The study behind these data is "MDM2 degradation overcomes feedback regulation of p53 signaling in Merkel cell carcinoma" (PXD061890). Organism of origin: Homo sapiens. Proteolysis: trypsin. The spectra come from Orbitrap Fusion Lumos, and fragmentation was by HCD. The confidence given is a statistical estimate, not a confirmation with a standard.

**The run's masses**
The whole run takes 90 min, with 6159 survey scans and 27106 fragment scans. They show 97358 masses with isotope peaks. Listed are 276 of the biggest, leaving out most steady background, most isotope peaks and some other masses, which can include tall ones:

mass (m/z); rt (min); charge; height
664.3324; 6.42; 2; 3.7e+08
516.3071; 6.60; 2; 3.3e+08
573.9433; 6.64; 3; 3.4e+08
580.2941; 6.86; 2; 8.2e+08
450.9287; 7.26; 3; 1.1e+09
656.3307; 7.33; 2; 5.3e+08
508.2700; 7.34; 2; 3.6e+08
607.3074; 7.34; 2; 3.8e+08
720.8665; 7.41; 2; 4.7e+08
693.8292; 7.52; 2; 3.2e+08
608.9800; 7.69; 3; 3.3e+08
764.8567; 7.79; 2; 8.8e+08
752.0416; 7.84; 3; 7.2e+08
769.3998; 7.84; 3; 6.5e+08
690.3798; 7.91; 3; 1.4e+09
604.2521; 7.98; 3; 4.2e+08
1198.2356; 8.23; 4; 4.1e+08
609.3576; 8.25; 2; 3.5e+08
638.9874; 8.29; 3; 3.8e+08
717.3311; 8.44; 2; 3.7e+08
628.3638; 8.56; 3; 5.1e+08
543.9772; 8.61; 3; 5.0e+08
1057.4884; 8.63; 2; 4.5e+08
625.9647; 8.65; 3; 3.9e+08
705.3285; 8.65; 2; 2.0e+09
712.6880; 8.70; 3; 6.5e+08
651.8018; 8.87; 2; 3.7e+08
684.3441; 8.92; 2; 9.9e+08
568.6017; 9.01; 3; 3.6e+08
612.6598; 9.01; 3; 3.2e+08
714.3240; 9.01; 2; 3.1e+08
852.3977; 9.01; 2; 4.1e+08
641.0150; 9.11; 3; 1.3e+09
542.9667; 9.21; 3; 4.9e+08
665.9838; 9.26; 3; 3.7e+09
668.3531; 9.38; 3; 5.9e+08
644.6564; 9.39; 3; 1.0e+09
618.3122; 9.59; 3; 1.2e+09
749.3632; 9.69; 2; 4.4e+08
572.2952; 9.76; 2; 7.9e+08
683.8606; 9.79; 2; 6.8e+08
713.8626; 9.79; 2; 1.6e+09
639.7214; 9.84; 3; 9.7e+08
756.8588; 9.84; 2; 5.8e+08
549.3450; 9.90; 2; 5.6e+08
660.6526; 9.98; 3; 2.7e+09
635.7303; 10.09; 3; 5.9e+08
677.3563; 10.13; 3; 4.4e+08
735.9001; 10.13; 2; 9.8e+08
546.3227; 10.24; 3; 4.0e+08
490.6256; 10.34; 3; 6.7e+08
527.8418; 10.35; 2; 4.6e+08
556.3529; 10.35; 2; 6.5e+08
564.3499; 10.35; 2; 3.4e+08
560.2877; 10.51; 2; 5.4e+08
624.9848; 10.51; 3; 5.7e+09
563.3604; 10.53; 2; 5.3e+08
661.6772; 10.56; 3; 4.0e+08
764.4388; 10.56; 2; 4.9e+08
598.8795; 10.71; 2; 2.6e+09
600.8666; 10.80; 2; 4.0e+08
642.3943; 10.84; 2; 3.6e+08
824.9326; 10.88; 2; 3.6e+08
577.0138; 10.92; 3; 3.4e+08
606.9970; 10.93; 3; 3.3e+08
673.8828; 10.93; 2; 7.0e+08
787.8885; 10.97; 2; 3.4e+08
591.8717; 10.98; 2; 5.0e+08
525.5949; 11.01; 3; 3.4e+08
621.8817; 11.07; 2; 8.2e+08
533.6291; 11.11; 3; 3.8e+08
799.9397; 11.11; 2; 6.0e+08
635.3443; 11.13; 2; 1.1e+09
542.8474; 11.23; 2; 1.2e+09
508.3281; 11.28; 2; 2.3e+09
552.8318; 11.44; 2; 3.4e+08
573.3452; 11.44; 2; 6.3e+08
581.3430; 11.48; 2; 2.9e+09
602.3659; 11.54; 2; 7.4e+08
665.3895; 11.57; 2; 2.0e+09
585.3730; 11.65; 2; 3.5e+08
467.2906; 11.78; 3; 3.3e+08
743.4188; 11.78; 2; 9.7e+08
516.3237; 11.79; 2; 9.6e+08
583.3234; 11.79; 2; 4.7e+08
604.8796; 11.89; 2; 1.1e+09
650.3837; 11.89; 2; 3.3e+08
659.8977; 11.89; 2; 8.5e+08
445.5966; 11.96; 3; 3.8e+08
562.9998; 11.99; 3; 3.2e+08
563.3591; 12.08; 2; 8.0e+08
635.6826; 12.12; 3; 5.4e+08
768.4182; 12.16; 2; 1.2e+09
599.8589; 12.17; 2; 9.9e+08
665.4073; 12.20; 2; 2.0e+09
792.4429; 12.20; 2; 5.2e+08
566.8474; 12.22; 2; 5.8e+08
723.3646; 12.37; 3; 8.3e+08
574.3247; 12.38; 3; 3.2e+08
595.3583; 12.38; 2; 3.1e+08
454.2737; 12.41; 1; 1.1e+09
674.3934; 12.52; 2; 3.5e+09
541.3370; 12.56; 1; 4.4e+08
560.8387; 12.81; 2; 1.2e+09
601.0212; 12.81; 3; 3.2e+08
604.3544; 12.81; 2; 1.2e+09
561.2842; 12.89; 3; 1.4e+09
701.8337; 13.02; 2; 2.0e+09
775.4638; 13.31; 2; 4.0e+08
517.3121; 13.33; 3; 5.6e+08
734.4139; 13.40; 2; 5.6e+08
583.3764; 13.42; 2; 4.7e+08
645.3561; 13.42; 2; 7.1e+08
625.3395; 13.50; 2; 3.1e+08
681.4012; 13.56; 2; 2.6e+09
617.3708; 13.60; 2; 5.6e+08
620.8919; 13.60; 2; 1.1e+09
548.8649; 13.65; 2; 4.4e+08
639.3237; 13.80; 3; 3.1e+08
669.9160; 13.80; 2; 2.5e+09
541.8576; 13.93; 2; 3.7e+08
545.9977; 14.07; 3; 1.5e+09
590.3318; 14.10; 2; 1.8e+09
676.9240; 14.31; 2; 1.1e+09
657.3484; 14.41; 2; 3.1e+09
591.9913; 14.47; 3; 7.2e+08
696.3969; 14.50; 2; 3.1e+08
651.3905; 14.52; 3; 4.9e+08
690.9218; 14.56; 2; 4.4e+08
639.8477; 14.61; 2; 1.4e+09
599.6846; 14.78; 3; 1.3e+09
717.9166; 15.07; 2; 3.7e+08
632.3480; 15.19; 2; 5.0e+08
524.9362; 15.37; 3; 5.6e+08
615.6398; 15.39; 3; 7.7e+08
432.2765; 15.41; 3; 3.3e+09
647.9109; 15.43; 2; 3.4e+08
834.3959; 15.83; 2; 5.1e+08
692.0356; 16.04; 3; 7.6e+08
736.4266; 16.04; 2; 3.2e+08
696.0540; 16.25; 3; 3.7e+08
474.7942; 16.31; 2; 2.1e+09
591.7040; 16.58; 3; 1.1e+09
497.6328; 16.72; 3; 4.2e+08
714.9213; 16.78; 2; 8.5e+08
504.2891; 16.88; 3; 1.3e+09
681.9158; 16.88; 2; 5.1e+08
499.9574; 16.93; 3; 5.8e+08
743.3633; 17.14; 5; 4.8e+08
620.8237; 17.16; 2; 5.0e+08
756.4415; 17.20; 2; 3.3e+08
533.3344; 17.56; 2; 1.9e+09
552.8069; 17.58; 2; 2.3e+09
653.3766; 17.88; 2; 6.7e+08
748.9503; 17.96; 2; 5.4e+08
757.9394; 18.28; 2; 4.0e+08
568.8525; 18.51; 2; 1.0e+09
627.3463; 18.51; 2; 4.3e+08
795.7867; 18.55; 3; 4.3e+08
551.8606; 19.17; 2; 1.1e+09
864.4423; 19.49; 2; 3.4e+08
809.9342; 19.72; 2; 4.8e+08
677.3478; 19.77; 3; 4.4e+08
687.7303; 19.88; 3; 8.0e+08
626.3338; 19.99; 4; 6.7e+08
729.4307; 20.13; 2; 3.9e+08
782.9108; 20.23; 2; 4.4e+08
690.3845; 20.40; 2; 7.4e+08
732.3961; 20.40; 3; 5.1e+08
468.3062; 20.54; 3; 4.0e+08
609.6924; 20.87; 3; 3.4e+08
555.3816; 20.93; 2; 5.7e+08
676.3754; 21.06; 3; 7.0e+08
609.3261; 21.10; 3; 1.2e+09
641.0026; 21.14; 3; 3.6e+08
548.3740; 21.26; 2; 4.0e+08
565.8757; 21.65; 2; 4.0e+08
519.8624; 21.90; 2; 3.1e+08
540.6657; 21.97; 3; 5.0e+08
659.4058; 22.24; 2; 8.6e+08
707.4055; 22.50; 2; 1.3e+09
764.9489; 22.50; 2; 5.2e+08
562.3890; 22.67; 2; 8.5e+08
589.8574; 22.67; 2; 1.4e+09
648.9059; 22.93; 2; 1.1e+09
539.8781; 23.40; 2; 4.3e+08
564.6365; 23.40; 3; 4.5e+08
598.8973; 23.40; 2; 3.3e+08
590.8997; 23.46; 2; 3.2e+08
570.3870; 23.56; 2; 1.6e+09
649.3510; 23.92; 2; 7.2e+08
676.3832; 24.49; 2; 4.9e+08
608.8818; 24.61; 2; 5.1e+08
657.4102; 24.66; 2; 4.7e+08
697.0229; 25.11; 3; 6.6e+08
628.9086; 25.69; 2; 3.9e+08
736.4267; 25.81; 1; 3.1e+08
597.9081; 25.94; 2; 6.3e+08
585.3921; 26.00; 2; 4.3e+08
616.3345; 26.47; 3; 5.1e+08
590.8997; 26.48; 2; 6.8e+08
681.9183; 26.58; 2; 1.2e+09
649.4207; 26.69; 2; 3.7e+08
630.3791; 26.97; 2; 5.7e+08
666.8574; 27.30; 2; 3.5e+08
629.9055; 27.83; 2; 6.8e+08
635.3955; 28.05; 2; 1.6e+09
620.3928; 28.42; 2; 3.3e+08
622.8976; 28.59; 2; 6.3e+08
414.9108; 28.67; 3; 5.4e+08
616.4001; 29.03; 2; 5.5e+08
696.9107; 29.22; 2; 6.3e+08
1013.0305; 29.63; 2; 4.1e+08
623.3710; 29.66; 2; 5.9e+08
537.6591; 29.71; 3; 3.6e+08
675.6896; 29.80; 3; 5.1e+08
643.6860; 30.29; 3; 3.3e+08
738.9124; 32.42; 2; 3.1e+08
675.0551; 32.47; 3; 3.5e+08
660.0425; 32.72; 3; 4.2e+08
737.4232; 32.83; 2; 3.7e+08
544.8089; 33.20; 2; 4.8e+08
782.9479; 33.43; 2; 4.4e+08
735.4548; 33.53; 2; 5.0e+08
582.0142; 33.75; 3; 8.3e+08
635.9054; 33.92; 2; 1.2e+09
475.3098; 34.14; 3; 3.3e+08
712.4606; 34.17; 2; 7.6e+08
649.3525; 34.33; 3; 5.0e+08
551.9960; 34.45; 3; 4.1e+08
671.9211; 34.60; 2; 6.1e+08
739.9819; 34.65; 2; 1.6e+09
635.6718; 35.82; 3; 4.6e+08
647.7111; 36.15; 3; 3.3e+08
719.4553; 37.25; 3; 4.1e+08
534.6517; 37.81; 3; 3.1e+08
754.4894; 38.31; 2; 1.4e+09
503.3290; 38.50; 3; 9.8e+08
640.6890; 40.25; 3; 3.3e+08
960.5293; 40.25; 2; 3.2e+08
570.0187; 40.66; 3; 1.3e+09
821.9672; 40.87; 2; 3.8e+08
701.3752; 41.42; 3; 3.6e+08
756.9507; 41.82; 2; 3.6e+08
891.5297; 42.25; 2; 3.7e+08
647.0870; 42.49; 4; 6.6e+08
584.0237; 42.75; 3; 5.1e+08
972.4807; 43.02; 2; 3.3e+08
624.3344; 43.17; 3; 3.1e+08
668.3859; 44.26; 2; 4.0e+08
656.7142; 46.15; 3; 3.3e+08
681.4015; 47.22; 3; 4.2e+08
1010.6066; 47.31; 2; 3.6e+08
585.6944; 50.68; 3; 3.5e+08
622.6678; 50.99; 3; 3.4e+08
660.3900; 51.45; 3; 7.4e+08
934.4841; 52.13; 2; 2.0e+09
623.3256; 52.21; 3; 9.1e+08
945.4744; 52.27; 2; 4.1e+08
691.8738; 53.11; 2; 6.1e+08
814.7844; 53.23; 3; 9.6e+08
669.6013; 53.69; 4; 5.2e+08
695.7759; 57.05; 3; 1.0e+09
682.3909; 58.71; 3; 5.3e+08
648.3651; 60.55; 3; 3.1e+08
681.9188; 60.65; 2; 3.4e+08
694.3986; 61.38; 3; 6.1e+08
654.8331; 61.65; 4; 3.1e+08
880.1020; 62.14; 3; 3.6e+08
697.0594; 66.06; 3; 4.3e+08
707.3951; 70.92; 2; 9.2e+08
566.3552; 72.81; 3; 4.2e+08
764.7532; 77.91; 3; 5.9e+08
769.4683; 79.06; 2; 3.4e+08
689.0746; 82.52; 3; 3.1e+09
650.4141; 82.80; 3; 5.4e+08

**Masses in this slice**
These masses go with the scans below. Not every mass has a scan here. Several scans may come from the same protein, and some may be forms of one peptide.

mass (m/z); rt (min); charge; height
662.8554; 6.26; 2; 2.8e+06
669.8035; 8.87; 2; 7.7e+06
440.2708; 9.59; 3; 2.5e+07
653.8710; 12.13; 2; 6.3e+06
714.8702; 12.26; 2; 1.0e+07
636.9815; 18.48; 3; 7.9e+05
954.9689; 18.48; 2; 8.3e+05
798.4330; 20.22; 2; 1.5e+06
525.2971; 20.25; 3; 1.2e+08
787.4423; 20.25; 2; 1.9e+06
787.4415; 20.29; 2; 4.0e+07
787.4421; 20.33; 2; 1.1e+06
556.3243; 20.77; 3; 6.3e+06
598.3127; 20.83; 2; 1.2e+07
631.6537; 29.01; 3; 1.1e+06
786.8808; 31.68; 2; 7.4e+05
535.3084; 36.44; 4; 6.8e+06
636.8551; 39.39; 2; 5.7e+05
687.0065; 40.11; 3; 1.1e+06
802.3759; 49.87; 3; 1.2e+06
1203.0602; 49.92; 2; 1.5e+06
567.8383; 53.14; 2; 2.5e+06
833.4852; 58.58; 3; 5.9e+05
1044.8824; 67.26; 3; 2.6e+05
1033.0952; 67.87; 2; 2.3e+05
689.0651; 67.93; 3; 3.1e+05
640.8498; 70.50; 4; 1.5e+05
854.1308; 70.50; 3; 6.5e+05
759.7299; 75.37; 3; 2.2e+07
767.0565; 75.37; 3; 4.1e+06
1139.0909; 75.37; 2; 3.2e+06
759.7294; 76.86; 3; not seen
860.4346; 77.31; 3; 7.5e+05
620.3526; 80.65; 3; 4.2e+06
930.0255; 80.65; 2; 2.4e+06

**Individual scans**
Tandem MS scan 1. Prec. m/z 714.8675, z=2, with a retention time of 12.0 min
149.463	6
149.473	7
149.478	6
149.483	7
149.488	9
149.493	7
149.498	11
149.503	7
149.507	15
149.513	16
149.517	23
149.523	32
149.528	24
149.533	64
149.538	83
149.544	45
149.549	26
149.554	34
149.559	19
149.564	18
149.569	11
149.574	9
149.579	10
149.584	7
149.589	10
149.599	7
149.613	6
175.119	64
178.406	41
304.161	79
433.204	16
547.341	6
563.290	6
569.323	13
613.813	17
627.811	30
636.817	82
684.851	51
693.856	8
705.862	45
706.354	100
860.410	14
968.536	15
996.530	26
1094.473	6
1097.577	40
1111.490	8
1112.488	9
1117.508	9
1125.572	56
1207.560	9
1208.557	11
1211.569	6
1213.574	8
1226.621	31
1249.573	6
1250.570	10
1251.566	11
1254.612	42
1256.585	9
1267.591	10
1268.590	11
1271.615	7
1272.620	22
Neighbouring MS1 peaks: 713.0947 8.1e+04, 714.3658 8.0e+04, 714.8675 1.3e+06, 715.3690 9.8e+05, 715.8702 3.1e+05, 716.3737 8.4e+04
Peaks accounted for:
m/z 175.119: y1
m/z 304.161: y2
m/z 433.204: y3
m/z 547.341: b2
m/z 705.862: p-H2O++
m/z 706.354: p-NH3++
m/z 968.536: a6
m/z 996.530: b6
m/z 1097.577: a7
m/z 1125.572: b7
m/z 1226.621: a8
m/z 1254.612: b8
Ranked matches:
* [+304.2071]-LEVQAEEER + a sodium ion in place of a proton (+21.982 Da) (site open) (prob. 90%)

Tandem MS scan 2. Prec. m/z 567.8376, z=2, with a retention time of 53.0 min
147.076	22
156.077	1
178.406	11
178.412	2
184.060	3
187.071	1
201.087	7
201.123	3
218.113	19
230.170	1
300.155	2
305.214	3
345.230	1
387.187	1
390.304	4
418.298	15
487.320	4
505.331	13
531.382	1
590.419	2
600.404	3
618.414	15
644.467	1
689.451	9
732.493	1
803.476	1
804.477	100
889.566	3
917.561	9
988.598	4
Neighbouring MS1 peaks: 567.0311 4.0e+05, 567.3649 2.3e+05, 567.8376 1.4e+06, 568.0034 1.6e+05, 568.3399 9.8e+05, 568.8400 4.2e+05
Peaks accounted for:
m/z 147.076: y1
m/z 187.071: int(AD)
m/z 201.087: y2-NH3
m/z 201.123: int(SL)
m/z 218.113: y2
m/z 300.155: int(LAD)
m/z 305.214: cleaved tag
m/z 387.187: int(SLAD)
m/z 390.304: a1
m/z 418.298: b1
m/z 487.320: b2-H2O
m/z 505.331: b2
m/z 590.419: a3
m/z 600.404: b3-H2O
m/z 618.414: b3
m/z 689.451: b4
m/z 804.477: b5
m/z 889.566: a6
m/z 917.561: b6
m/z 988.598: b7
Ranked matches:
* [+304.2071]-ISLADIAQ (prob. 99%)

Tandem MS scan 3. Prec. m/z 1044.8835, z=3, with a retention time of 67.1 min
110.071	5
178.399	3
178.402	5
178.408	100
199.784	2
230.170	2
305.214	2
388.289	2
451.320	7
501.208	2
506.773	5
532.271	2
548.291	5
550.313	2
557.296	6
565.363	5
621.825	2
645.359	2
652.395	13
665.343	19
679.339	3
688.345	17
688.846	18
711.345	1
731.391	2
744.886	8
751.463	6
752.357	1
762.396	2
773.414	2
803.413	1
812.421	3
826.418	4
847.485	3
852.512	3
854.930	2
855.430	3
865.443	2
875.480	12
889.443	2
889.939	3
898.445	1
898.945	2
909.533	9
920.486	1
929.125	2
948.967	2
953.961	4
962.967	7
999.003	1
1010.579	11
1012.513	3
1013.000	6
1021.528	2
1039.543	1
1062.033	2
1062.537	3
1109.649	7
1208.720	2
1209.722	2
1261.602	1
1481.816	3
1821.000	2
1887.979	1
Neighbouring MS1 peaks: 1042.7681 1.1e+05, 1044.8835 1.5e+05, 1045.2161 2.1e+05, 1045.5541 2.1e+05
Peaks accounted for:
m/z 110.071: imm(H)
m/z 305.214: cleaved tag
m/z 451.320: y1
m/z 501.208: int(HTFD)
m/z 506.773: b7++
m/z 548.291: b8-H2O++
m/z 550.313: b3
m/z 557.296: b8++
m/z 565.363: y2
m/z 621.825: b9-H2O++
m/z 652.395: y3
m/z 665.343: b4
m/z 679.339: b10-H2O++
m/z 688.345: b10++
m/z 688.846: b10++ isotope
m/z 711.345: int(PIHTFD)
m/z 744.886: b11++
m/z 751.463: y4
m/z 762.396: b5
m/z 826.418: b12++
m/z 847.485: a6
m/z 852.512: y5
m/z 854.930: b13++
m/z 855.430: b13++ isotope
m/z 875.480: b6
m/z 889.443: b14-H2O++
m/z 889.939: b14-H2O++ isotope
m/z 898.445: b14++
m/z 898.945: b14++ isotope
m/z 909.533: y6
m/z 953.961: b15-H2O++
m/z 962.967: b15++
m/z 1010.579: y7
m/z 1062.033: b17++
m/z 1062.537: b17++ isotope
m/z 1109.649: y8
m/z 1208.720: y9
m/z 1209.722: y9 isotope
m/z 1481.816: y12
Ranked matches:
* [+304.2071]-SASDPIHTFDLYGSEVVTGTVSNK[+304.2071] (prob. 99%)

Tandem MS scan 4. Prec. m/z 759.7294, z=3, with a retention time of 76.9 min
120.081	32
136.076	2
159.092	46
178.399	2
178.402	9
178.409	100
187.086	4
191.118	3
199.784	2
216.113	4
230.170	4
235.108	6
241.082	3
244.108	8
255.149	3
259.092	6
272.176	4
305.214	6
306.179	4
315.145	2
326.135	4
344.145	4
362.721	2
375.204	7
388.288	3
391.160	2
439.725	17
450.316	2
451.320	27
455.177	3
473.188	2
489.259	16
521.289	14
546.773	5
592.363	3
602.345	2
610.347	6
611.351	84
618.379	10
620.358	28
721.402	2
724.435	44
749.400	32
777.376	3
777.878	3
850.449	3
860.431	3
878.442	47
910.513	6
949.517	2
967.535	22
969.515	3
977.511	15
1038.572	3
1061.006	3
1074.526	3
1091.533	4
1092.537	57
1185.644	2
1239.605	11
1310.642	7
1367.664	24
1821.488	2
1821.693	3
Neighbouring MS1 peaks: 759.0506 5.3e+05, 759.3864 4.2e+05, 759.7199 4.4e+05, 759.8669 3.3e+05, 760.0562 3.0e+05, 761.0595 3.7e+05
Peaks accounted for:
m/z 120.081: imm(F)
m/z 159.092: imm(W)
m/z 216.113: int(GW-CO)
m/z 241.082: int(EE-H2O)
m/z 244.108: int(GW)
m/z 259.092: int(EE)
m/z 305.214: cleaved tag
m/z 306.179: y2++
m/z 315.145: int(AGW)
m/z 326.135: int(EVD-H2O)
m/z 344.145: int(EVD)
m/z 362.721: y3++
m/z 391.160: int(DFAG)
m/z 451.320: y1
m/z 473.188: int(EEVD)
m/z 521.289: b2
m/z 592.363: a3
m/z 602.345: b3-H2O
m/z 611.351: y2
m/z 620.358: b3
m/z 721.402: a4
m/z 724.435: y3
m/z 749.400: b4
m/z 850.449: a5
m/z 860.431: b5-H2O
m/z 878.442: b5
m/z 910.513: y4
m/z 949.517: a6
m/z 967.535: y5
m/z 977.511: b6
m/z 1038.572: y6
m/z 1074.526: b7-H2O
m/z 1092.537: b7
m/z 1185.644: y7
m/z 1239.605: b8
m/z 1310.642: b9
m/z 1367.664: b10
Ranked matches:
* [+304.2071]-SEVEEVDFAGWLC[+57.0215]K[+304.2071] (prob. 99%)

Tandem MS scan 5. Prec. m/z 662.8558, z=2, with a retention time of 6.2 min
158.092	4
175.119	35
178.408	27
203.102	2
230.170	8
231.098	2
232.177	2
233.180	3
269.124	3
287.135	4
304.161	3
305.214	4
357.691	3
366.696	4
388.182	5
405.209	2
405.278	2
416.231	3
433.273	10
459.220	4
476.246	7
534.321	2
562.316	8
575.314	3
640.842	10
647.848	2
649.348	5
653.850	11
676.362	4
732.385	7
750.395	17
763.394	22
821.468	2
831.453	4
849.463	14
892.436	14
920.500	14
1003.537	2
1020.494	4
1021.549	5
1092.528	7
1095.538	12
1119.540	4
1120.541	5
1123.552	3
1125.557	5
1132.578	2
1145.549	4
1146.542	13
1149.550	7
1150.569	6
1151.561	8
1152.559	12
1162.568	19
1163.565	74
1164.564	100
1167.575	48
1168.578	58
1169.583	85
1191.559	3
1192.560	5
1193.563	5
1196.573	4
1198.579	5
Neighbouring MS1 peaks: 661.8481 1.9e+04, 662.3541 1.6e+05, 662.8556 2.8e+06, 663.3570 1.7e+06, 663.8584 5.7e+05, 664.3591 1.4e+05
Peaks accounted for:
m/z 158.092: y1-NH3
m/z 175.119: y1
m/z 287.135: y2-NH3
m/z 304.161: y2
m/z 305.214: cleaved tag
m/z 388.182: y3-NH3
m/z 405.209: y3
m/z 405.278: a1
m/z 433.273: b1
m/z 459.220: y4-NH3
m/z 476.246: y4
m/z 534.321: a2
m/z 562.316: b2
m/z 575.314: y5
m/z 649.348: b3
m/z 653.850: p-H2O++
m/z 676.362: y6
m/z 732.385: b4-H2O
m/z 750.395: b4
m/z 763.394: y7
m/z 821.468: a5
m/z 831.453: b5-H2O
m/z 849.463: b5
m/z 892.436: y8
m/z 920.500: b6
m/z 1003.537: b7-H2O
m/z 1021.549: b7
m/z 1132.578: b8-H2O
Ranked matches:
* [+304.2071]-QESTVATER (prob. 99%)

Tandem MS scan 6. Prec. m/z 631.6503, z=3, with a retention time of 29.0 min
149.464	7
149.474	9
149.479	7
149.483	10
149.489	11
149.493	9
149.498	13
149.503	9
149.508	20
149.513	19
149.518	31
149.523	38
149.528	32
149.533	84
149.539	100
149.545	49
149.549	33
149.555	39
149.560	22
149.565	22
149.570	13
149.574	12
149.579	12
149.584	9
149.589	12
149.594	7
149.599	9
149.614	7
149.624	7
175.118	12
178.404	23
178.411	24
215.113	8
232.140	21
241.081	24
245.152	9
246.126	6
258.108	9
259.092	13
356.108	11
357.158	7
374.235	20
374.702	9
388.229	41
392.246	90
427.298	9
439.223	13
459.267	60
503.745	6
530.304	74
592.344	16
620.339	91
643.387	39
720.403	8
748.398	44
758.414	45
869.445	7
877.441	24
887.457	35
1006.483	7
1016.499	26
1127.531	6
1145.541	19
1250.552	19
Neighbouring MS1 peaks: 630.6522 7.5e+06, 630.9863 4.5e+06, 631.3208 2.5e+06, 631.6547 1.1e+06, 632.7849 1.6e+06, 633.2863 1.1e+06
Peaks accounted for:
m/z 175.118: y1
m/z 215.113: y2-NH3
m/z 232.140: y2
m/z 241.081: int(EE-H2O)
m/z 258.108: int(QE)
m/z 259.092: int(EE)
m/z 357.158: int(PMQ)
m/z 388.229: y4
m/z 392.246: b1
m/z 459.267: y5
m/z 530.304: y6
m/z 592.344: a3
m/z 620.339: b3
m/z 643.387: y7
m/z 720.403: a4
m/z 748.398: b4
m/z 758.414: y8
m/z 869.445: y9-H2O
m/z 877.441: b5
m/z 887.457: y9
m/z 1006.483: b6
m/z 1016.499: y10
m/z 1127.531: y11-H2O
m/z 1145.541: y11
m/z 1250.552: b8
Ranked matches:
* [+304.2071]-SPMQEEEDLAAGVGR (prob. 99%)

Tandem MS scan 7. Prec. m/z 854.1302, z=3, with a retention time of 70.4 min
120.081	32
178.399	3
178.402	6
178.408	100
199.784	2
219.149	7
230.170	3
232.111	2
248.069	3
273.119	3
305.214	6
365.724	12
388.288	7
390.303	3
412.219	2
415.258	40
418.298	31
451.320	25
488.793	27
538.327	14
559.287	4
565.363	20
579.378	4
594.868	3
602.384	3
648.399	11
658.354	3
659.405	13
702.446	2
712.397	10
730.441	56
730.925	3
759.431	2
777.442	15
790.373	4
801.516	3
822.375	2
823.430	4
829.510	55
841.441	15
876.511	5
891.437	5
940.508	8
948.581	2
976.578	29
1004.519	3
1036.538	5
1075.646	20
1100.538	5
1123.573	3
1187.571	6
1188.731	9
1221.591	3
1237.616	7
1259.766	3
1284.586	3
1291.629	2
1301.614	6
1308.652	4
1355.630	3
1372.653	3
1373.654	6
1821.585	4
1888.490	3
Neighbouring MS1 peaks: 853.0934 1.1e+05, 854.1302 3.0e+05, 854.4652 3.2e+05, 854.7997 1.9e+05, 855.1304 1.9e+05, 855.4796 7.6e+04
Peaks accounted for:
m/z 120.081: imm(F)
m/z 248.069: int(SC[+57.0215])
m/z 273.119: int(ANS)
m/z 305.214: cleaved tag
m/z 390.303: a1
m/z 412.219: y4-H2O++
m/z 418.298: b1
m/z 451.320: y1
m/z 559.287: int(PSGAVF)
m/z 565.363: y2
m/z 602.384: b3
m/z 648.399: y3-CH4SO
m/z 659.405: b4
m/z 702.446: a5
m/z 712.397: y3
m/z 730.441: b5
m/z 777.442: y4-CH4SO
m/z 801.516: a6
m/z 823.430: y4-H2O
m/z 829.510: b6
m/z 841.441: y4
m/z 876.511: y5-CH4SO
m/z 940.508: y5
m/z 948.581: a7
m/z 976.578: b7
m/z 1036.538: y6-CH4SO
m/z 1075.646: b8
m/z 1100.538: y6
m/z 1123.573: y7-CH4SO
m/z 1187.571: y7
m/z 1188.731: b9
m/z 1237.616: y8-CH4SO
m/z 1259.766: b10
m/z 1284.586: y8-NH3
m/z 1301.614: y8
m/z 1308.652: y9-CH4SO
m/z 1355.630: y9-NH3
m/z 1372.653: y9
Ranked matches:
* [+304.2071]-LPSGAVFVIANSC[+57.0215]VEM[+15.9949]NK[+304.2071] (prob. 99%)

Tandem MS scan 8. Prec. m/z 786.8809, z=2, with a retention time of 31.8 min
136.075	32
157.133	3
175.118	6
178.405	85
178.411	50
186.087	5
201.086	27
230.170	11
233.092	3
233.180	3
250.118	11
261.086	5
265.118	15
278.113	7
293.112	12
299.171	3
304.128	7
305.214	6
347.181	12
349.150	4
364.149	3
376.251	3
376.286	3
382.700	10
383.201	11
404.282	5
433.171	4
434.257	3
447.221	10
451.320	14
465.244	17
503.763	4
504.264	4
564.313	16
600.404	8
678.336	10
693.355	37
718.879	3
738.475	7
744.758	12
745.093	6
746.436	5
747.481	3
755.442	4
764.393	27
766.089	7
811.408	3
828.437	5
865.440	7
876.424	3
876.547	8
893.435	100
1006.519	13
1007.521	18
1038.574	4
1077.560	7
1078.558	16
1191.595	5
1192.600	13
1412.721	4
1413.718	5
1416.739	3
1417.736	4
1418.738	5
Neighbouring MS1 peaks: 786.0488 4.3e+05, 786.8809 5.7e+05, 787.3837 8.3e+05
Peaks accounted for:
m/z 136.075: imm(Y)
m/z 201.086: y2-H2O
m/z 299.171: int(IAN)
m/z 305.214: cleaved tag
m/z 349.150: int(ANY)
m/z 364.149: y3-H2O
m/z 465.244: b1
m/z 564.313: b2
m/z 693.355: b3
m/z 764.393: b4
m/z 865.440: a5
m/z 893.435: b5
m/z 1006.519: b6
m/z 1077.560: b7
m/z 1191.595: b8
Ranked matches:
* [+304.2071]-C[+57.0215]VEAEIANYEA (prob. 99%)

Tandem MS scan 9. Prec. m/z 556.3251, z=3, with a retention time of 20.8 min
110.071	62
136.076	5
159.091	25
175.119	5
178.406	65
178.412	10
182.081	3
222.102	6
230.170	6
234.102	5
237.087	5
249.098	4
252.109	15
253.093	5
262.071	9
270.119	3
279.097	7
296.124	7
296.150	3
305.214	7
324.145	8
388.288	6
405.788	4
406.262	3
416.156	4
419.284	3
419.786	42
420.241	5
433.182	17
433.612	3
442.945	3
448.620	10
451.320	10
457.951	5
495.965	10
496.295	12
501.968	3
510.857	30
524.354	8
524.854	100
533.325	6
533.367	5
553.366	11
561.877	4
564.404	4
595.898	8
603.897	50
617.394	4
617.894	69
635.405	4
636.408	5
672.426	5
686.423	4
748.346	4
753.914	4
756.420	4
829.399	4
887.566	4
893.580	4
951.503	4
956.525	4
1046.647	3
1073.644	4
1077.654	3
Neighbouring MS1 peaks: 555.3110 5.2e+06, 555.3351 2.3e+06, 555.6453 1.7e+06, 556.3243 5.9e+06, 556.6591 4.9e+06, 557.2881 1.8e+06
Peaks accounted for:
m/z 110.071: imm(H)
m/z 136.076: imm(Y)
m/z 159.091: imm(W)
m/z 182.081: y1
m/z 252.109: int(HN)
m/z 279.097: y2-NH3
m/z 296.124: y2
m/z 296.150: int(WH-CO)
m/z 305.214: cleaved tag
m/z 324.145: int(WH)
m/z 406.262: b1
m/z 416.156: y3-NH3
m/z 419.786: b2++
m/z 433.182: y3
m/z 524.854: b4++
m/z 617.894: b5++
m/z 686.423: b6++
m/z 829.399: y6
Ranked matches:
* [+304.2071]-TK[+304.2071]PLWHNY (prob. 99%)

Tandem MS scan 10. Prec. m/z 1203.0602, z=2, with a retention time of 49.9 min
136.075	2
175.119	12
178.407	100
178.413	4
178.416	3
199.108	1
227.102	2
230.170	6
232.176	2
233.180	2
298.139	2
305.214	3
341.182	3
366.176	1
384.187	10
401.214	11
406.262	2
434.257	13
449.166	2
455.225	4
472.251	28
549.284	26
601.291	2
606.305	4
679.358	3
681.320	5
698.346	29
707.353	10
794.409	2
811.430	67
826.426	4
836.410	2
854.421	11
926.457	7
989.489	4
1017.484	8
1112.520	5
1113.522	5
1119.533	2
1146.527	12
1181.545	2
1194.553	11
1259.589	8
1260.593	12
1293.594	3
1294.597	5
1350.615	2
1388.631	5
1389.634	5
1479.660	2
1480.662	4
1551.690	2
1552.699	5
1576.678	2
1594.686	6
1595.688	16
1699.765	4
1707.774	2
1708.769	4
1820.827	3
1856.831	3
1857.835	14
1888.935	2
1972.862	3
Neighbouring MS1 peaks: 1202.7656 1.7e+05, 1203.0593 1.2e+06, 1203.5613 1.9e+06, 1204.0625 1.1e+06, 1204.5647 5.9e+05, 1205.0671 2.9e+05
Peaks accounted for:
m/z 136.075: imm(Y)
m/z 175.119: y1
m/z 199.108: int(PE-CO)
m/z 227.102: int(PE)
m/z 298.139: int(PEA)
m/z 305.214: cleaved tag
m/z 384.187: y3-NH3
m/z 401.214: y3
m/z 406.262: a1
m/z 434.257: b1
m/z 449.166: int(FGED)
m/z 455.225: y4-NH3
m/z 472.251: y4
m/z 549.284: b2
m/z 601.291: y5
m/z 606.305: b3
m/z 679.358: a4
m/z 681.320: y6-NH3
m/z 698.346: y6
m/z 707.353: b4
m/z 794.409: y7-NH3
m/z 811.430: y7
m/z 826.426: a5
m/z 836.410: b5-H2O
m/z 854.421: b5
m/z 926.457: y8
m/z 989.489: a6
m/z 1017.484: b6
m/z 1112.520: y10
m/z 1113.522: y10 isotope
m/z 1146.527: b7
m/z 1194.553: p-NH3++
m/z 1259.589: y11
m/z 1293.594: b8
m/z 1294.597: b8 isotope
m/z 1350.615: b9
m/z 1388.631: y12
m/z 1389.634: y12 isotope
m/z 1479.660: b10
m/z 1551.690: y13
m/z 1576.678: b11-H2O
m/z 1594.686: b11
m/z 1707.774: b12
m/z 1708.769: b12 isotope
m/z 1856.831: y16
Ranked matches:
* [+304.2071]-EDGTFYEFGEDIPEAPER (prob. 99%)

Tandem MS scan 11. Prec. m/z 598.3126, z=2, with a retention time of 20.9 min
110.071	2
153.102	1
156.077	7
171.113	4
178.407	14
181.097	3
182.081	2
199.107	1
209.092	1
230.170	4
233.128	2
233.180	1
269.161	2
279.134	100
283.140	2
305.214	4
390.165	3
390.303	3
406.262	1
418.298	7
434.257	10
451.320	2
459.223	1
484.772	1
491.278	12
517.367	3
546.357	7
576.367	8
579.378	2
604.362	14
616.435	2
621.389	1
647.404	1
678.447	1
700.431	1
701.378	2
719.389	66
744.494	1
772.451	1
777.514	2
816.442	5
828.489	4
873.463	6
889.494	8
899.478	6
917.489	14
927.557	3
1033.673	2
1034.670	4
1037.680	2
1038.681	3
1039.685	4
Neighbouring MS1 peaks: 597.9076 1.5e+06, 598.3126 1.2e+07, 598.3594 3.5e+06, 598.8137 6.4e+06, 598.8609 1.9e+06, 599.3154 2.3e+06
Peaks accounted for:
m/z 171.113: int(GI)
m/z 181.097: int(PT-H2O)
m/z 182.081: y1
m/z 199.107: int(PT)
m/z 279.134: y2
m/z 305.214: cleaved tag
m/z 406.262: a1
m/z 434.257: b1
m/z 459.223: y4-H2O
m/z 491.278: b2
m/z 576.367: a3
m/z 604.362: b3
m/z 701.378: b4-H2O
m/z 719.389: b4
m/z 816.442: b5
m/z 889.494: a6
m/z 899.478: b6-H2O
m/z 917.489: b6
Ranked matches:
* [+304.2071]-EGIDPTPY (prob. 99%)

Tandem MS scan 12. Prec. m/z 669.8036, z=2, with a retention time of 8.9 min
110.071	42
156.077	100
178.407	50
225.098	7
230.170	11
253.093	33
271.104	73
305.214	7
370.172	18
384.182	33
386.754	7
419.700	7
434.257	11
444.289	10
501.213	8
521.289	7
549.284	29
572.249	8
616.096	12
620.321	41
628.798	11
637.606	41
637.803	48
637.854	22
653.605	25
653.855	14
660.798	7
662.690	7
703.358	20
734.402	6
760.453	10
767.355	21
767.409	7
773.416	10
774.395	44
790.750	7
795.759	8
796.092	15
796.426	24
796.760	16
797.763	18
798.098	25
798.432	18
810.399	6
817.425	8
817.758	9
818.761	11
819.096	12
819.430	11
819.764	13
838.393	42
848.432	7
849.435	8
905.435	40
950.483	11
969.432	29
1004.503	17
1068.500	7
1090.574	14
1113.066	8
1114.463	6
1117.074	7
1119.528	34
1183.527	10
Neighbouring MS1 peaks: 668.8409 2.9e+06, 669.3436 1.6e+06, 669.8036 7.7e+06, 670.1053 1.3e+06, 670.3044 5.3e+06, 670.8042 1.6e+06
Peaks accounted for:
m/z 110.071: imm(H)
m/z 156.077: y1
m/z 253.093: y2-H2O
m/z 271.104: y2
m/z 305.214: cleaved tag
m/z 370.172: y3
m/z 434.257: b1
m/z 501.213: y4
m/z 521.289: a2
m/z 549.284: b2
m/z 572.249: y5
m/z 620.321: b3
m/z 637.803: p-CH4SO++
m/z 660.798: p-H2O++
m/z 703.358: b4-CH4SO
m/z 767.355: b4
m/z 774.395: b5-CH4SO
m/z 810.399: a5
m/z 838.393: b5
m/z 905.435: b6-CH4SO
m/z 969.432: b6
m/z 1004.503: b7-CH4SO
m/z 1068.500: b7
m/z 1119.528: b8-CH4SO
m/z 1183.527: b8
Ranked matches:
* [+304.2071]-EDAM[+15.9949]AMVDH (prob. 99%)

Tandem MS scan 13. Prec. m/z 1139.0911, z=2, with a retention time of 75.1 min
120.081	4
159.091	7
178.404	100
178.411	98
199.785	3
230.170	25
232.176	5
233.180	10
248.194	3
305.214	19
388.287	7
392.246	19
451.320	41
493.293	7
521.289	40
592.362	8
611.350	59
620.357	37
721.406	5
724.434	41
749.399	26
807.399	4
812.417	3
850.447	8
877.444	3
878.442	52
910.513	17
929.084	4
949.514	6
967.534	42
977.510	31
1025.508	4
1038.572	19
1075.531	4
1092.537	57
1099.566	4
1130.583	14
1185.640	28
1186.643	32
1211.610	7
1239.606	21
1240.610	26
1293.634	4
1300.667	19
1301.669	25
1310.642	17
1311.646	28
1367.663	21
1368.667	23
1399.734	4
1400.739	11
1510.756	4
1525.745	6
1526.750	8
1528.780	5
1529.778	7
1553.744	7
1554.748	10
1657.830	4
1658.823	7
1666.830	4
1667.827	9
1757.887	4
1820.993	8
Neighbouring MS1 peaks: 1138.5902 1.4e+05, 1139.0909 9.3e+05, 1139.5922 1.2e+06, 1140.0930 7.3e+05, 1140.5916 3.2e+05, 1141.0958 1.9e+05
The same neutral mass as scan 4, in a different charge state, but 2 min earlier. Recurring here: scan 4's b10, y1, y2, y3, y4, y5, y6 and y7.
Peaks accounted for:
m/z 120.081: imm(F)
m/z 159.091: imm(W)
m/z 305.214: cleaved tag
m/z 392.246: b1
m/z 451.320: y1
m/z 493.293: a2
m/z 521.289: b2
m/z 592.362: a3
m/z 611.350: y2
m/z 620.357: b3
m/z 721.406: a4
m/z 724.434: y3
m/z 749.399: b4
m/z 850.447: a5
m/z 878.442: b5
m/z 910.513: y4
m/z 949.514: a6
m/z 967.534: y5
m/z 977.510: b6
m/z 1038.572: y6
m/z 1092.537: b7
m/z 1130.583: p-NH3++
m/z 1185.640: y7
m/z 1186.643: y7 isotope
m/z 1211.610: a8
m/z 1239.606: b8
m/z 1240.610: b8 isotope
m/z 1300.667: y8
m/z 1301.669: y8 isotope
m/z 1310.642: b9
m/z 1367.663: b10
m/z 1368.667: b10 isotope
m/z 1399.734: y9
m/z 1510.756: y10-H2O
m/z 1525.745: a11
m/z 1526.750: a11 isotope
m/z 1528.780: y10
m/z 1529.778: y10 isotope
m/z 1553.744: b11
m/z 1554.748: b11 isotope
m/z 1657.830: y11
m/z 1666.830: b12
Ranked matches:
* [+304.2071]-SEVEEVDFAGWLC[+57.0215]K[+304.2071] (prob. 99%)

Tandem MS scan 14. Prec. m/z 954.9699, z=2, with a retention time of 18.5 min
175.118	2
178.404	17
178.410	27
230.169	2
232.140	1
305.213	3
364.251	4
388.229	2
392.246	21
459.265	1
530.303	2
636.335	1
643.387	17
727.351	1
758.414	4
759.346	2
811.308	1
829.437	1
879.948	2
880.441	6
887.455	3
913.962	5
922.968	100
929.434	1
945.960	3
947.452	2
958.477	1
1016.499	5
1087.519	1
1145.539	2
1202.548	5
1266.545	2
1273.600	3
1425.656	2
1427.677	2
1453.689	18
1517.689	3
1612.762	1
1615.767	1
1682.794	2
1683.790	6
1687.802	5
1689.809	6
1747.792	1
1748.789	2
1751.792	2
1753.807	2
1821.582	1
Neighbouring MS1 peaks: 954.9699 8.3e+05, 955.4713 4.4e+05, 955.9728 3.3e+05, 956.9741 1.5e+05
Compared with scan 6, the neutral mass is about 16.00 Da heavier. Recurring here: scan 6's y4, y5, y6, y7, y8, y9, y10 and y11. Moved by the same mass: scan 6's b3 to 636.335, b8 to 1266.545.
Peaks accounted for:
m/z 175.118: y1
m/z 232.140: y2
m/z 305.213: cleaved tag
m/z 364.251: a1
m/z 388.229: y4
m/z 392.246: b1
m/z 459.265: y5
m/z 530.303: y6
m/z 636.335: b3
m/z 643.387: y7
m/z 727.351: y14-CH4SO++
m/z 758.414: y8
m/z 759.346: y14++
m/z 829.437: b5-CH4SO
m/z 887.455: y9
m/z 922.968: p-CH4SO++
m/z 945.960: p-H2O++
m/z 958.477: b6-CH4SO
m/z 1016.499: y10
m/z 1087.519: b7-CH4SO
m/z 1145.539: y11
m/z 1202.548: b8-CH4SO
m/z 1266.545: b8
m/z 1273.600: y12
m/z 1453.689: y14-CH4SO
m/z 1517.689: y14
Ranked matches:
* [+304.2071]-SPM[+15.9949]QEEEDLAAGVGR (prob. 99%)

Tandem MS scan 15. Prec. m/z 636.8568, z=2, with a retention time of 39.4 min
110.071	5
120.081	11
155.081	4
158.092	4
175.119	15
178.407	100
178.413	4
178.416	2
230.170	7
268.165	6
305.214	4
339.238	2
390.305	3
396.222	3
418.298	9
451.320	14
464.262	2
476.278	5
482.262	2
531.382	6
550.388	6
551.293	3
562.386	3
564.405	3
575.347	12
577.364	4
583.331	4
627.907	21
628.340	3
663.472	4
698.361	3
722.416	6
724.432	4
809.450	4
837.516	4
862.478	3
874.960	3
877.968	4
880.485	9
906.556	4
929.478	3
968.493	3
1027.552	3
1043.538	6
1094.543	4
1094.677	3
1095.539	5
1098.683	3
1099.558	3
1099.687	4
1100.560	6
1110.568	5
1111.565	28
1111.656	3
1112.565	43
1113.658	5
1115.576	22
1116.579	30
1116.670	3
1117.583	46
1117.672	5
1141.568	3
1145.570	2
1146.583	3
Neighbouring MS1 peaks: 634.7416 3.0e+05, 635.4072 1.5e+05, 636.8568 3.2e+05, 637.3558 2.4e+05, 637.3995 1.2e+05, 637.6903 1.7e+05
Peaks accounted for:
m/z 120.081: imm(F)
m/z 158.092: y1-NH3
m/z 175.119: y1
m/z 305.214: cleaved tag
m/z 464.262: y4
m/z 476.278: b2
m/z 551.293: y5
m/z 575.347: b3
m/z 628.340: p-NH3++
m/z 698.361: y6
m/z 722.416: b4
m/z 809.450: b5
m/z 862.478: b6-H2O
m/z 880.485: b6
m/z 1027.552: b7
Ranked matches:
* [+304.2071]-GNVFSAFAR (prob. 90%)

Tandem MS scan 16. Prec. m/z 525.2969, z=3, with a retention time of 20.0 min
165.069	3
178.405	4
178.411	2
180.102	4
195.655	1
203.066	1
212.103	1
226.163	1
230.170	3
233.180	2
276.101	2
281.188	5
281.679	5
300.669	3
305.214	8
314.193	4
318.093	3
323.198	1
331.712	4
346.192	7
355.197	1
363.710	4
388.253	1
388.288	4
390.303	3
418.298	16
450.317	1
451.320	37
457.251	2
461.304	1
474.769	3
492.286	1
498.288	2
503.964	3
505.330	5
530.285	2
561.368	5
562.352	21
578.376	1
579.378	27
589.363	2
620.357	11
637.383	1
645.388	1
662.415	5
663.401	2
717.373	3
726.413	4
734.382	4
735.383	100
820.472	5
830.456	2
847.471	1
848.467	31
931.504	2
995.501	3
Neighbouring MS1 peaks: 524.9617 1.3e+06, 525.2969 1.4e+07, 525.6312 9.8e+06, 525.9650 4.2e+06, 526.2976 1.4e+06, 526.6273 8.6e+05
Peaks accounted for:
m/z 203.066: int(SD)
m/z 226.163: y1++
m/z 276.101: int(M[+15.9949]Q)
m/z 281.679: y2-NH3++
m/z 305.214: cleaved tag
m/z 318.093: int(SDD)
m/z 331.712: y3-CH4SO++
m/z 355.197: y3-NH3++
m/z 363.710: y3++
m/z 390.303: a1
m/z 418.298: b1
m/z 451.320: y1
m/z 503.964: p-CH4SO+++
m/z 505.330: b2
m/z 561.368: y2-H2O
m/z 562.352: y2-NH3
m/z 579.378: y2
m/z 620.357: b3
m/z 662.415: y3-CH4SO
m/z 717.373: b4-H2O
m/z 726.413: y3
m/z 735.383: b4
m/z 820.472: a5
m/z 830.456: b5-H2O
m/z 848.467: b5
m/z 931.504: b6-CH4SO
m/z 995.501: b6
Ranked matches:
* [+304.2071]-ISDDLM[+15.9949]QK[+304.2071] (prob. 99%)

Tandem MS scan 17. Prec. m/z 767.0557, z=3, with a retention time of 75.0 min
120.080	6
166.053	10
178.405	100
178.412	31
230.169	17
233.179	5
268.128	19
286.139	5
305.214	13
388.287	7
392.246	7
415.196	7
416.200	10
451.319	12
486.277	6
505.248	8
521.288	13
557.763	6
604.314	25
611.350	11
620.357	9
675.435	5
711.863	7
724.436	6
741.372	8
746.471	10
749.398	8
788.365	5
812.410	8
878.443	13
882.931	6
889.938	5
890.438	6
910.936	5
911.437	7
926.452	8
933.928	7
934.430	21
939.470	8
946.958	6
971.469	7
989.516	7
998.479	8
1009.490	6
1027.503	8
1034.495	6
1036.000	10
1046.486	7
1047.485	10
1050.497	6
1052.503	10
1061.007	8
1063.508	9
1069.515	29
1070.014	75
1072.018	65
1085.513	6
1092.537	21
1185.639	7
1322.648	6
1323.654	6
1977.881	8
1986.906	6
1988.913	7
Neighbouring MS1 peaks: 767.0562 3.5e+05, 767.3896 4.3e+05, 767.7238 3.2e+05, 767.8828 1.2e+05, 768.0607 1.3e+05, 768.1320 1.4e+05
Peaks accounted for: none
Ranked matches: unknown

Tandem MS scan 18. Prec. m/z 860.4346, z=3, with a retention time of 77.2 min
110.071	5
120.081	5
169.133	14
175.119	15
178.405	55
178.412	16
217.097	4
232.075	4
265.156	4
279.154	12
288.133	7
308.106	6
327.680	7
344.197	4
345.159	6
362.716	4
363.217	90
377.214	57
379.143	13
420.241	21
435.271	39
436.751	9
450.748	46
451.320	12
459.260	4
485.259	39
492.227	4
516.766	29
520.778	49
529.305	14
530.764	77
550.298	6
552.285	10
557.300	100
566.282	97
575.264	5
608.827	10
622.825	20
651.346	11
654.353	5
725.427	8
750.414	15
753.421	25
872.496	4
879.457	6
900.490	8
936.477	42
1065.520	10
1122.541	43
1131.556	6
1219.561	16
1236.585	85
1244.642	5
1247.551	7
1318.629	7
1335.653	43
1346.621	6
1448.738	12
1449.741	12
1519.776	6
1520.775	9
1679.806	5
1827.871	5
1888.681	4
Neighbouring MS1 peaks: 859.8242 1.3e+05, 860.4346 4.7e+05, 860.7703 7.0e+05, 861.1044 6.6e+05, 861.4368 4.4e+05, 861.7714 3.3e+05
Peaks accounted for:
m/z 110.071: imm(H)
m/z 120.081: imm(F)
m/z 175.119: y1
m/z 232.075: int(C[+57.0215]A)
m/z 279.154: b2++
m/z 308.106: int(FC[+57.0215])
m/z 327.680: b3++
m/z 344.197: int(PVF)
m/z 345.159: int(C[+57.0215]AL)
m/z 377.214: b4++
m/z 379.143: int(FC[+57.0215]A)
m/z 420.241: b1
m/z 435.271: y3
m/z 450.748: b5++
m/z 492.227: int(FC[+57.0215]AL)
m/z 529.305: a2
m/z 530.764: b6++
m/z 550.298: y4
m/z 557.300: b2
m/z 566.282: b7++
m/z 575.264: int(PVFC[+57.0215]A)
m/z 622.825: b8++
m/z 651.346: y5
m/z 654.353: b3
m/z 725.427: a4
m/z 750.414: y6
m/z 753.421: b4
m/z 872.496: a5
m/z 879.457: y7
m/z 900.490: b5
m/z 936.477: y8
m/z 1065.520: y9
m/z 1122.541: y10
m/z 1131.556: b7
m/z 1219.561: y11-NH3
m/z 1236.585: y11
m/z 1244.642: b8
m/z 1318.629: y12-NH3
m/z 1335.653: y12
m/z 1448.738: y13
m/z 1449.741: y13 isotope
m/z 1519.776: y14
m/z 1520.775: y14 isotope
m/z 1679.806: y15
Ranked matches:
* [+304.2071]-DHPVFC[+57.0215]ALVNGEGEVTDFLR (prob. 99%)

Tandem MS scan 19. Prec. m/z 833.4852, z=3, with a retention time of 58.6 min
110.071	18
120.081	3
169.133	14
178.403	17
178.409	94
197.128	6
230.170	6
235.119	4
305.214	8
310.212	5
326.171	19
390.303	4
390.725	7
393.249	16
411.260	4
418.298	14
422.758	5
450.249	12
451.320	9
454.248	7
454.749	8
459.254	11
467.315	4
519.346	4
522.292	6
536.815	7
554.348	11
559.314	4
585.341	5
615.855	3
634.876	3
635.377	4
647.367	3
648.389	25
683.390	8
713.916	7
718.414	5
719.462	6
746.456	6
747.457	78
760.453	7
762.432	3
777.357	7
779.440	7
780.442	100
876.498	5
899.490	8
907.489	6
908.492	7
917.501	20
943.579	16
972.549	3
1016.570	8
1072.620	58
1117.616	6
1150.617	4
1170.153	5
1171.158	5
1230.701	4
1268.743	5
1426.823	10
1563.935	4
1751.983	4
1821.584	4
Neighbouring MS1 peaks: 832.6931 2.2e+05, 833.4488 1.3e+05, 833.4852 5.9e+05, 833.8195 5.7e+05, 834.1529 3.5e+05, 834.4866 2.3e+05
Peaks accounted for: none
Ranked matches: none found

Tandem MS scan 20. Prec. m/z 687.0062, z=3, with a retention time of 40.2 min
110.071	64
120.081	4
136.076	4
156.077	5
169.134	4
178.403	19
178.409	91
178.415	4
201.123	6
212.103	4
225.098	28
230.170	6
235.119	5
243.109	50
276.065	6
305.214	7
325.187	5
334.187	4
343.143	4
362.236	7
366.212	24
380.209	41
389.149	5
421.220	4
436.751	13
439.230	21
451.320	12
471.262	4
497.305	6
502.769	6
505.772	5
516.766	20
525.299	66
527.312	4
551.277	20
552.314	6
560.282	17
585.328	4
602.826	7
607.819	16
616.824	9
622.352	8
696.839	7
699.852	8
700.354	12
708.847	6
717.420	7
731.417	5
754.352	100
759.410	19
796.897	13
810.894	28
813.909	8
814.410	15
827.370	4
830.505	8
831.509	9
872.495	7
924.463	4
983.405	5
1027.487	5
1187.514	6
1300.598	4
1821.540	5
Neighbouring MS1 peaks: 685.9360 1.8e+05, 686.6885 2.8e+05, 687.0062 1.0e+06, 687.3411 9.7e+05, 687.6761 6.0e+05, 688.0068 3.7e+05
Peaks accounted for:
m/z 110.071: imm(H)
m/z 136.076: imm(Y)
m/z 201.123: int(SI)
m/z 225.098: y2-H2O
m/z 235.119: int(PH)
m/z 243.109: y2
m/z 276.065: int(C[+57.0215]D)
m/z 305.214: cleaved tag
m/z 334.187: int(PVH)
m/z 362.236: b1
m/z 380.209: b4++
m/z 389.149: int(IC[+57.0215]D)
m/z 421.220: y4-H2O
m/z 436.751: b5++
m/z 439.230: y4
m/z 497.305: a2
m/z 516.766: b6++
m/z 525.299: b2
m/z 551.277: b7-H2O++
m/z 552.314: y5
m/z 560.282: b7++
m/z 607.819: b8-H2O++
m/z 616.824: b8++
m/z 622.352: b3
m/z 696.839: b9++
m/z 731.417: a4
m/z 754.352: b10++
m/z 759.410: b4
m/z 810.894: b11++
m/z 827.370: y7
m/z 872.495: b5
m/z 1027.487: y9
m/z 1187.514: y10
m/z 1300.598: y11
Ranked matches:
* [+304.2071]-GYPHLC[+57.0215]SIC[+57.0215]DLPVHS (prob. 99%)

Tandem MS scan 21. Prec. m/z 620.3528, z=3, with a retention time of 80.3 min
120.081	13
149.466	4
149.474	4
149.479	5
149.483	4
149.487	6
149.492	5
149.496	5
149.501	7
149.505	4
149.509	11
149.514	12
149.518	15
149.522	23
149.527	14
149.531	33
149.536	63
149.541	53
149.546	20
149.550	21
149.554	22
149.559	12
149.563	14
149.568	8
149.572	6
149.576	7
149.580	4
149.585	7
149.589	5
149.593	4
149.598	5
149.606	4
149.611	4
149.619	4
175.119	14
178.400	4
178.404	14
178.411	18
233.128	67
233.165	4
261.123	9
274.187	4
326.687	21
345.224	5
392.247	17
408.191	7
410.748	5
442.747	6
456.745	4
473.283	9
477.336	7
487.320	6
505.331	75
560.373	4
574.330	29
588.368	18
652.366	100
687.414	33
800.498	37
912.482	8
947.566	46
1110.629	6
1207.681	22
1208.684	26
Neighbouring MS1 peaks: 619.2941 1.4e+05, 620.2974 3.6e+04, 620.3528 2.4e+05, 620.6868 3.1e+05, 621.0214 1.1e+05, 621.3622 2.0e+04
Peaks accounted for:
m/z 120.081: imm(F)
m/z 175.119: y1
m/z 233.128: int(PY-CO)
m/z 261.123: int(PY)
m/z 274.187: y2
m/z 345.224: y3
m/z 392.247: b1
m/z 408.191: int(PYF)
m/z 473.283: y4
m/z 477.336: a2
m/z 487.320: b2-H2O
m/z 505.331: b2
m/z 574.330: y5
m/z 588.368: b3-CH4SO
m/z 652.366: b3
m/z 687.414: y6
m/z 800.498: y7
m/z 912.482: b5
m/z 947.566: y8
m/z 1110.629: y9
m/z 1207.681: y10
m/z 1208.684: y10 isotope
Ranked matches:
* [+304.2071]-SLM[+15.9949]PYFLLTQAVR (prob. 99%)

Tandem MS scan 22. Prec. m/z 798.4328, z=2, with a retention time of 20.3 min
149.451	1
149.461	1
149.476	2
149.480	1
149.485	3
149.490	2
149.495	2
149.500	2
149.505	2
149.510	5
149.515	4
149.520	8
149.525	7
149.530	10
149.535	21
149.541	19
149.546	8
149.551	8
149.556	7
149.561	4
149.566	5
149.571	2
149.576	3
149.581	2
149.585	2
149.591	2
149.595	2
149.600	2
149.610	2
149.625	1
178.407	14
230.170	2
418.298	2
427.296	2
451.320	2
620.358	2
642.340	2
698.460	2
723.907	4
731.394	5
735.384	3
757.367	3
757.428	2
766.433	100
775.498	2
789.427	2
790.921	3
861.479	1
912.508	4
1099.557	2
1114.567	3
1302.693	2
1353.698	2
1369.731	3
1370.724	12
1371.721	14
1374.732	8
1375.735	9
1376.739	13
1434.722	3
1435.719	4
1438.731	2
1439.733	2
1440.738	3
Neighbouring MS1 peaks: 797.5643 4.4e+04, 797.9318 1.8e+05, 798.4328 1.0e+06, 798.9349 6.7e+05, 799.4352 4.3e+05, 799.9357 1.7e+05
Peaks accounted for:
m/z 418.298: b1
m/z 451.320: y1
m/z 620.358: b3
m/z 757.367: b4
m/z 766.433: p-CH4SO++
m/z 775.498: y4-CH4SO
m/z 789.427: p-H2O++
m/z 912.508: y5-CH4SO
m/z 1114.567: y7-CH4SO
Ranked matches:
* [+304.2071]-ISDDLM[+15.9949]QK[+304.2071], carrying a sodium ion in place of a proton (+21.982 Da) at an undetermined site (prob. 35%)

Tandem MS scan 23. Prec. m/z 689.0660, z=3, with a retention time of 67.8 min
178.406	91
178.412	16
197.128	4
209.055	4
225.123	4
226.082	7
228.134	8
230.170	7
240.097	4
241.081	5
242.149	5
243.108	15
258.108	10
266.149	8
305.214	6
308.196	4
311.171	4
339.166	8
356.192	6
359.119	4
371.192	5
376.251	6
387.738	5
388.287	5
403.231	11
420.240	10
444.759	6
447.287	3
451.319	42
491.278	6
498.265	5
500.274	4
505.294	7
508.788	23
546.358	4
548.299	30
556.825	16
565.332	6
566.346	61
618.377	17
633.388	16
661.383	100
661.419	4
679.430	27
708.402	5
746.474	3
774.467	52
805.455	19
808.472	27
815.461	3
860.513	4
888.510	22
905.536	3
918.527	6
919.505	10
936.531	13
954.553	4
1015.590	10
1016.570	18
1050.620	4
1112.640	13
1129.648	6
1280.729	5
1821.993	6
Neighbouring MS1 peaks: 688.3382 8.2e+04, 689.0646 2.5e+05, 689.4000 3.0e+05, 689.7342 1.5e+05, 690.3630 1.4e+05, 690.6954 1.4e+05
Peaks accounted for:
m/z 228.134: int(LN)
m/z 240.097: int(QE-H2O)
m/z 242.149: int(QL)
m/z 243.108: int(NQ)
m/z 258.108: int(QE)
m/z 305.214: cleaved tag
m/z 356.192: int(LNQ)
m/z 371.192: int(LQE)
m/z 420.240: b1
m/z 451.319: y1
m/z 491.278: b2
m/z 548.299: b3
m/z 566.346: y2
m/z 633.388: a4
m/z 661.383: b4
m/z 661.419: y3-H2O
m/z 679.430: y3
m/z 746.474: a5
m/z 774.467: b5
m/z 808.472: y4
m/z 860.513: a6
m/z 888.510: b6
m/z 918.527: y5-H2O
m/z 919.505: y5-NH3
m/z 936.531: y5
m/z 1016.570: b7
m/z 1129.648: b8
Ranked matches:
* [+304.2071]-DAGLLNQLQELDK[+304.2071] (prob. 99%)

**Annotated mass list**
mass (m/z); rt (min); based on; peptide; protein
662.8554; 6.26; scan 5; [+304.2071]-QESTVATER; PNN
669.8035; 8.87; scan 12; [+304.2071]-EDAM[+15.9949]AMVDH; MATR3
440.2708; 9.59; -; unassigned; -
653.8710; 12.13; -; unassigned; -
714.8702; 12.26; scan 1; [+304.2071]-LEVQAEEER + a sodium ion in place of a proton (+21.982 Da) (site open); PNN
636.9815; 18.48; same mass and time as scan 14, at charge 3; [+304.2071]-SPM[+15.9949]QEEEDLAAGVGR; BAP1
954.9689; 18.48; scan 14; [+304.2071]-SPM[+15.9949]QEEEDLAAGVGR; BAP1
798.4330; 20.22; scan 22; [+304.2071]-ISDDLM[+15.9949]QK[+304.2071], carrying a sodium ion in place of a proton (+21.982 Da) at an undetermined site (only a guess); PSMD3, if the peptide is right
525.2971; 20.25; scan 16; [+304.2071]-ISDDLM[+15.9949]QK[+304.2071]; PSMD3
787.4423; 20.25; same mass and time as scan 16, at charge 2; [+304.2071]-ISDDLM[+15.9949]QK[+304.2071]; PSMD3
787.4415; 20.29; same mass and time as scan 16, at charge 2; [+304.2071]-ISDDLM[+15.9949]QK[+304.2071]; PSMD3
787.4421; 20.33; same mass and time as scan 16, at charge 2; [+304.2071]-ISDDLM[+15.9949]QK[+304.2071]; PSMD3
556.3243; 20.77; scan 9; [+304.2071]-TK[+304.2071]PLWHNY; GALK2
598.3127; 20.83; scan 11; [+304.2071]-EGIDPTPY; NARS1
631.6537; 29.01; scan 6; [+304.2071]-SPMQEEEDLAAGVGR; BAP1
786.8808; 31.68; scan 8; [+304.2071]-C[+57.0215]VEAEIANYEA; BAP1
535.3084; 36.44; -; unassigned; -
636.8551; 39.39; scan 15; [+304.2071]-GNVFSAFAR; WDR36
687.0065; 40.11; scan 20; [+304.2071]-GYPHLC[+57.0215]SIC[+57.0215]DLPVHS; MATR3
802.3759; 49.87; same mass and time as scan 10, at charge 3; [+304.2071]-EDGTFYEFGEDIPEAPER; NARS1
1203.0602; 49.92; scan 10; [+304.2071]-EDGTFYEFGEDIPEAPER; NARS1
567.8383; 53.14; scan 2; [+304.2071]-ISLADIAQ; PSMD3
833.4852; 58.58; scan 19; unassigned; -
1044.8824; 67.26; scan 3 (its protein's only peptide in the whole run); [+304.2071]-SASDPIHTFDLYGSEVVTGTVSNK[+304.2071]; WDR81 (rests on one peptide)
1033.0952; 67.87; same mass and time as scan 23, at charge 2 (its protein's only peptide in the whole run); [+304.2071]-DAGLLNQLQELDK[+304.2071]; DACT1 (rests on one peptide)
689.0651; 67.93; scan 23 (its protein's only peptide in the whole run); [+304.2071]-DAGLLNQLQELDK[+304.2071]; DACT1 (rests on one peptide)
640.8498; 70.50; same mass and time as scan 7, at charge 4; [+304.2071]-LPSGAVFVIANSC[+57.0215]VEM[+15.9949]NK[+304.2071]; GALK2
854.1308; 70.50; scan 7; [+304.2071]-LPSGAVFVIANSC[+57.0215]VEM[+15.9949]NK[+304.2071]; GALK2
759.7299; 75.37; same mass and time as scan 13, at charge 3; [+304.2071]-SEVEEVDFAGWLC[+57.0215]K[+304.2071]; MAP2K2
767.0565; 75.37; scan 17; unassigned; -
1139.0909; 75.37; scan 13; [+304.2071]-SEVEEVDFAGWLC[+57.0215]K[+304.2071]; MAP2K2
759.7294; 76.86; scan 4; [+304.2071]-SEVEEVDFAGWLC[+57.0215]K[+304.2071]; MAP2K2
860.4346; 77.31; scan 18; [+304.2071]-DHPVFC[+57.0215]ALVNGEGEVTDFLR; SUPT6H
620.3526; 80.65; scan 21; [+304.2071]-SLM[+15.9949]PYFLLTQAVR; PSMD3
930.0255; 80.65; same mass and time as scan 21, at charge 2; [+304.2071]-SLM[+15.9949]PYFLLTQAVR; PSMD3

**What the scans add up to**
- Scans 1 and 5: 2 peptides of Pinin (PNN, Q9H307). These scans cover residues 158-166 and 177-185 of its 717 residues.
- Scans 2, 16 and 21: 3 peptides of 26S proteasome non-ATPase regulatory subunit 3 (PSMD3, O43242). These scans cover residues 187-194, 356-368 and 417-424 of its 534 residues. Scan 22 may belong here too.
- Scans 6, 8 and 14: 2 peptides of Ubiquitin carboxyl-terminal hydrolase BAP1 (BAP1, Q92560). These scans cover residues 369-383 and 638-648 of its 729 residues.
- Scans 7 and 9: 2 peptides of N-acetylgalactosamine kinase (GALK2, Q01415). These scans cover residues 103-110 and 217-234 of its 458 residues.
- Scans 10 and 11: 2 peptides of Asparagine--tRNA ligase, cytoplasmic (NARS1, O43776). These scans cover residues 408-425 and 492-499 of its 548 residues.
- Scans 12 and 20: 2 peptides of Matrin-3 (MATR3, P43243). These scans cover residues 288-302 and 543-551 of its 847 residues.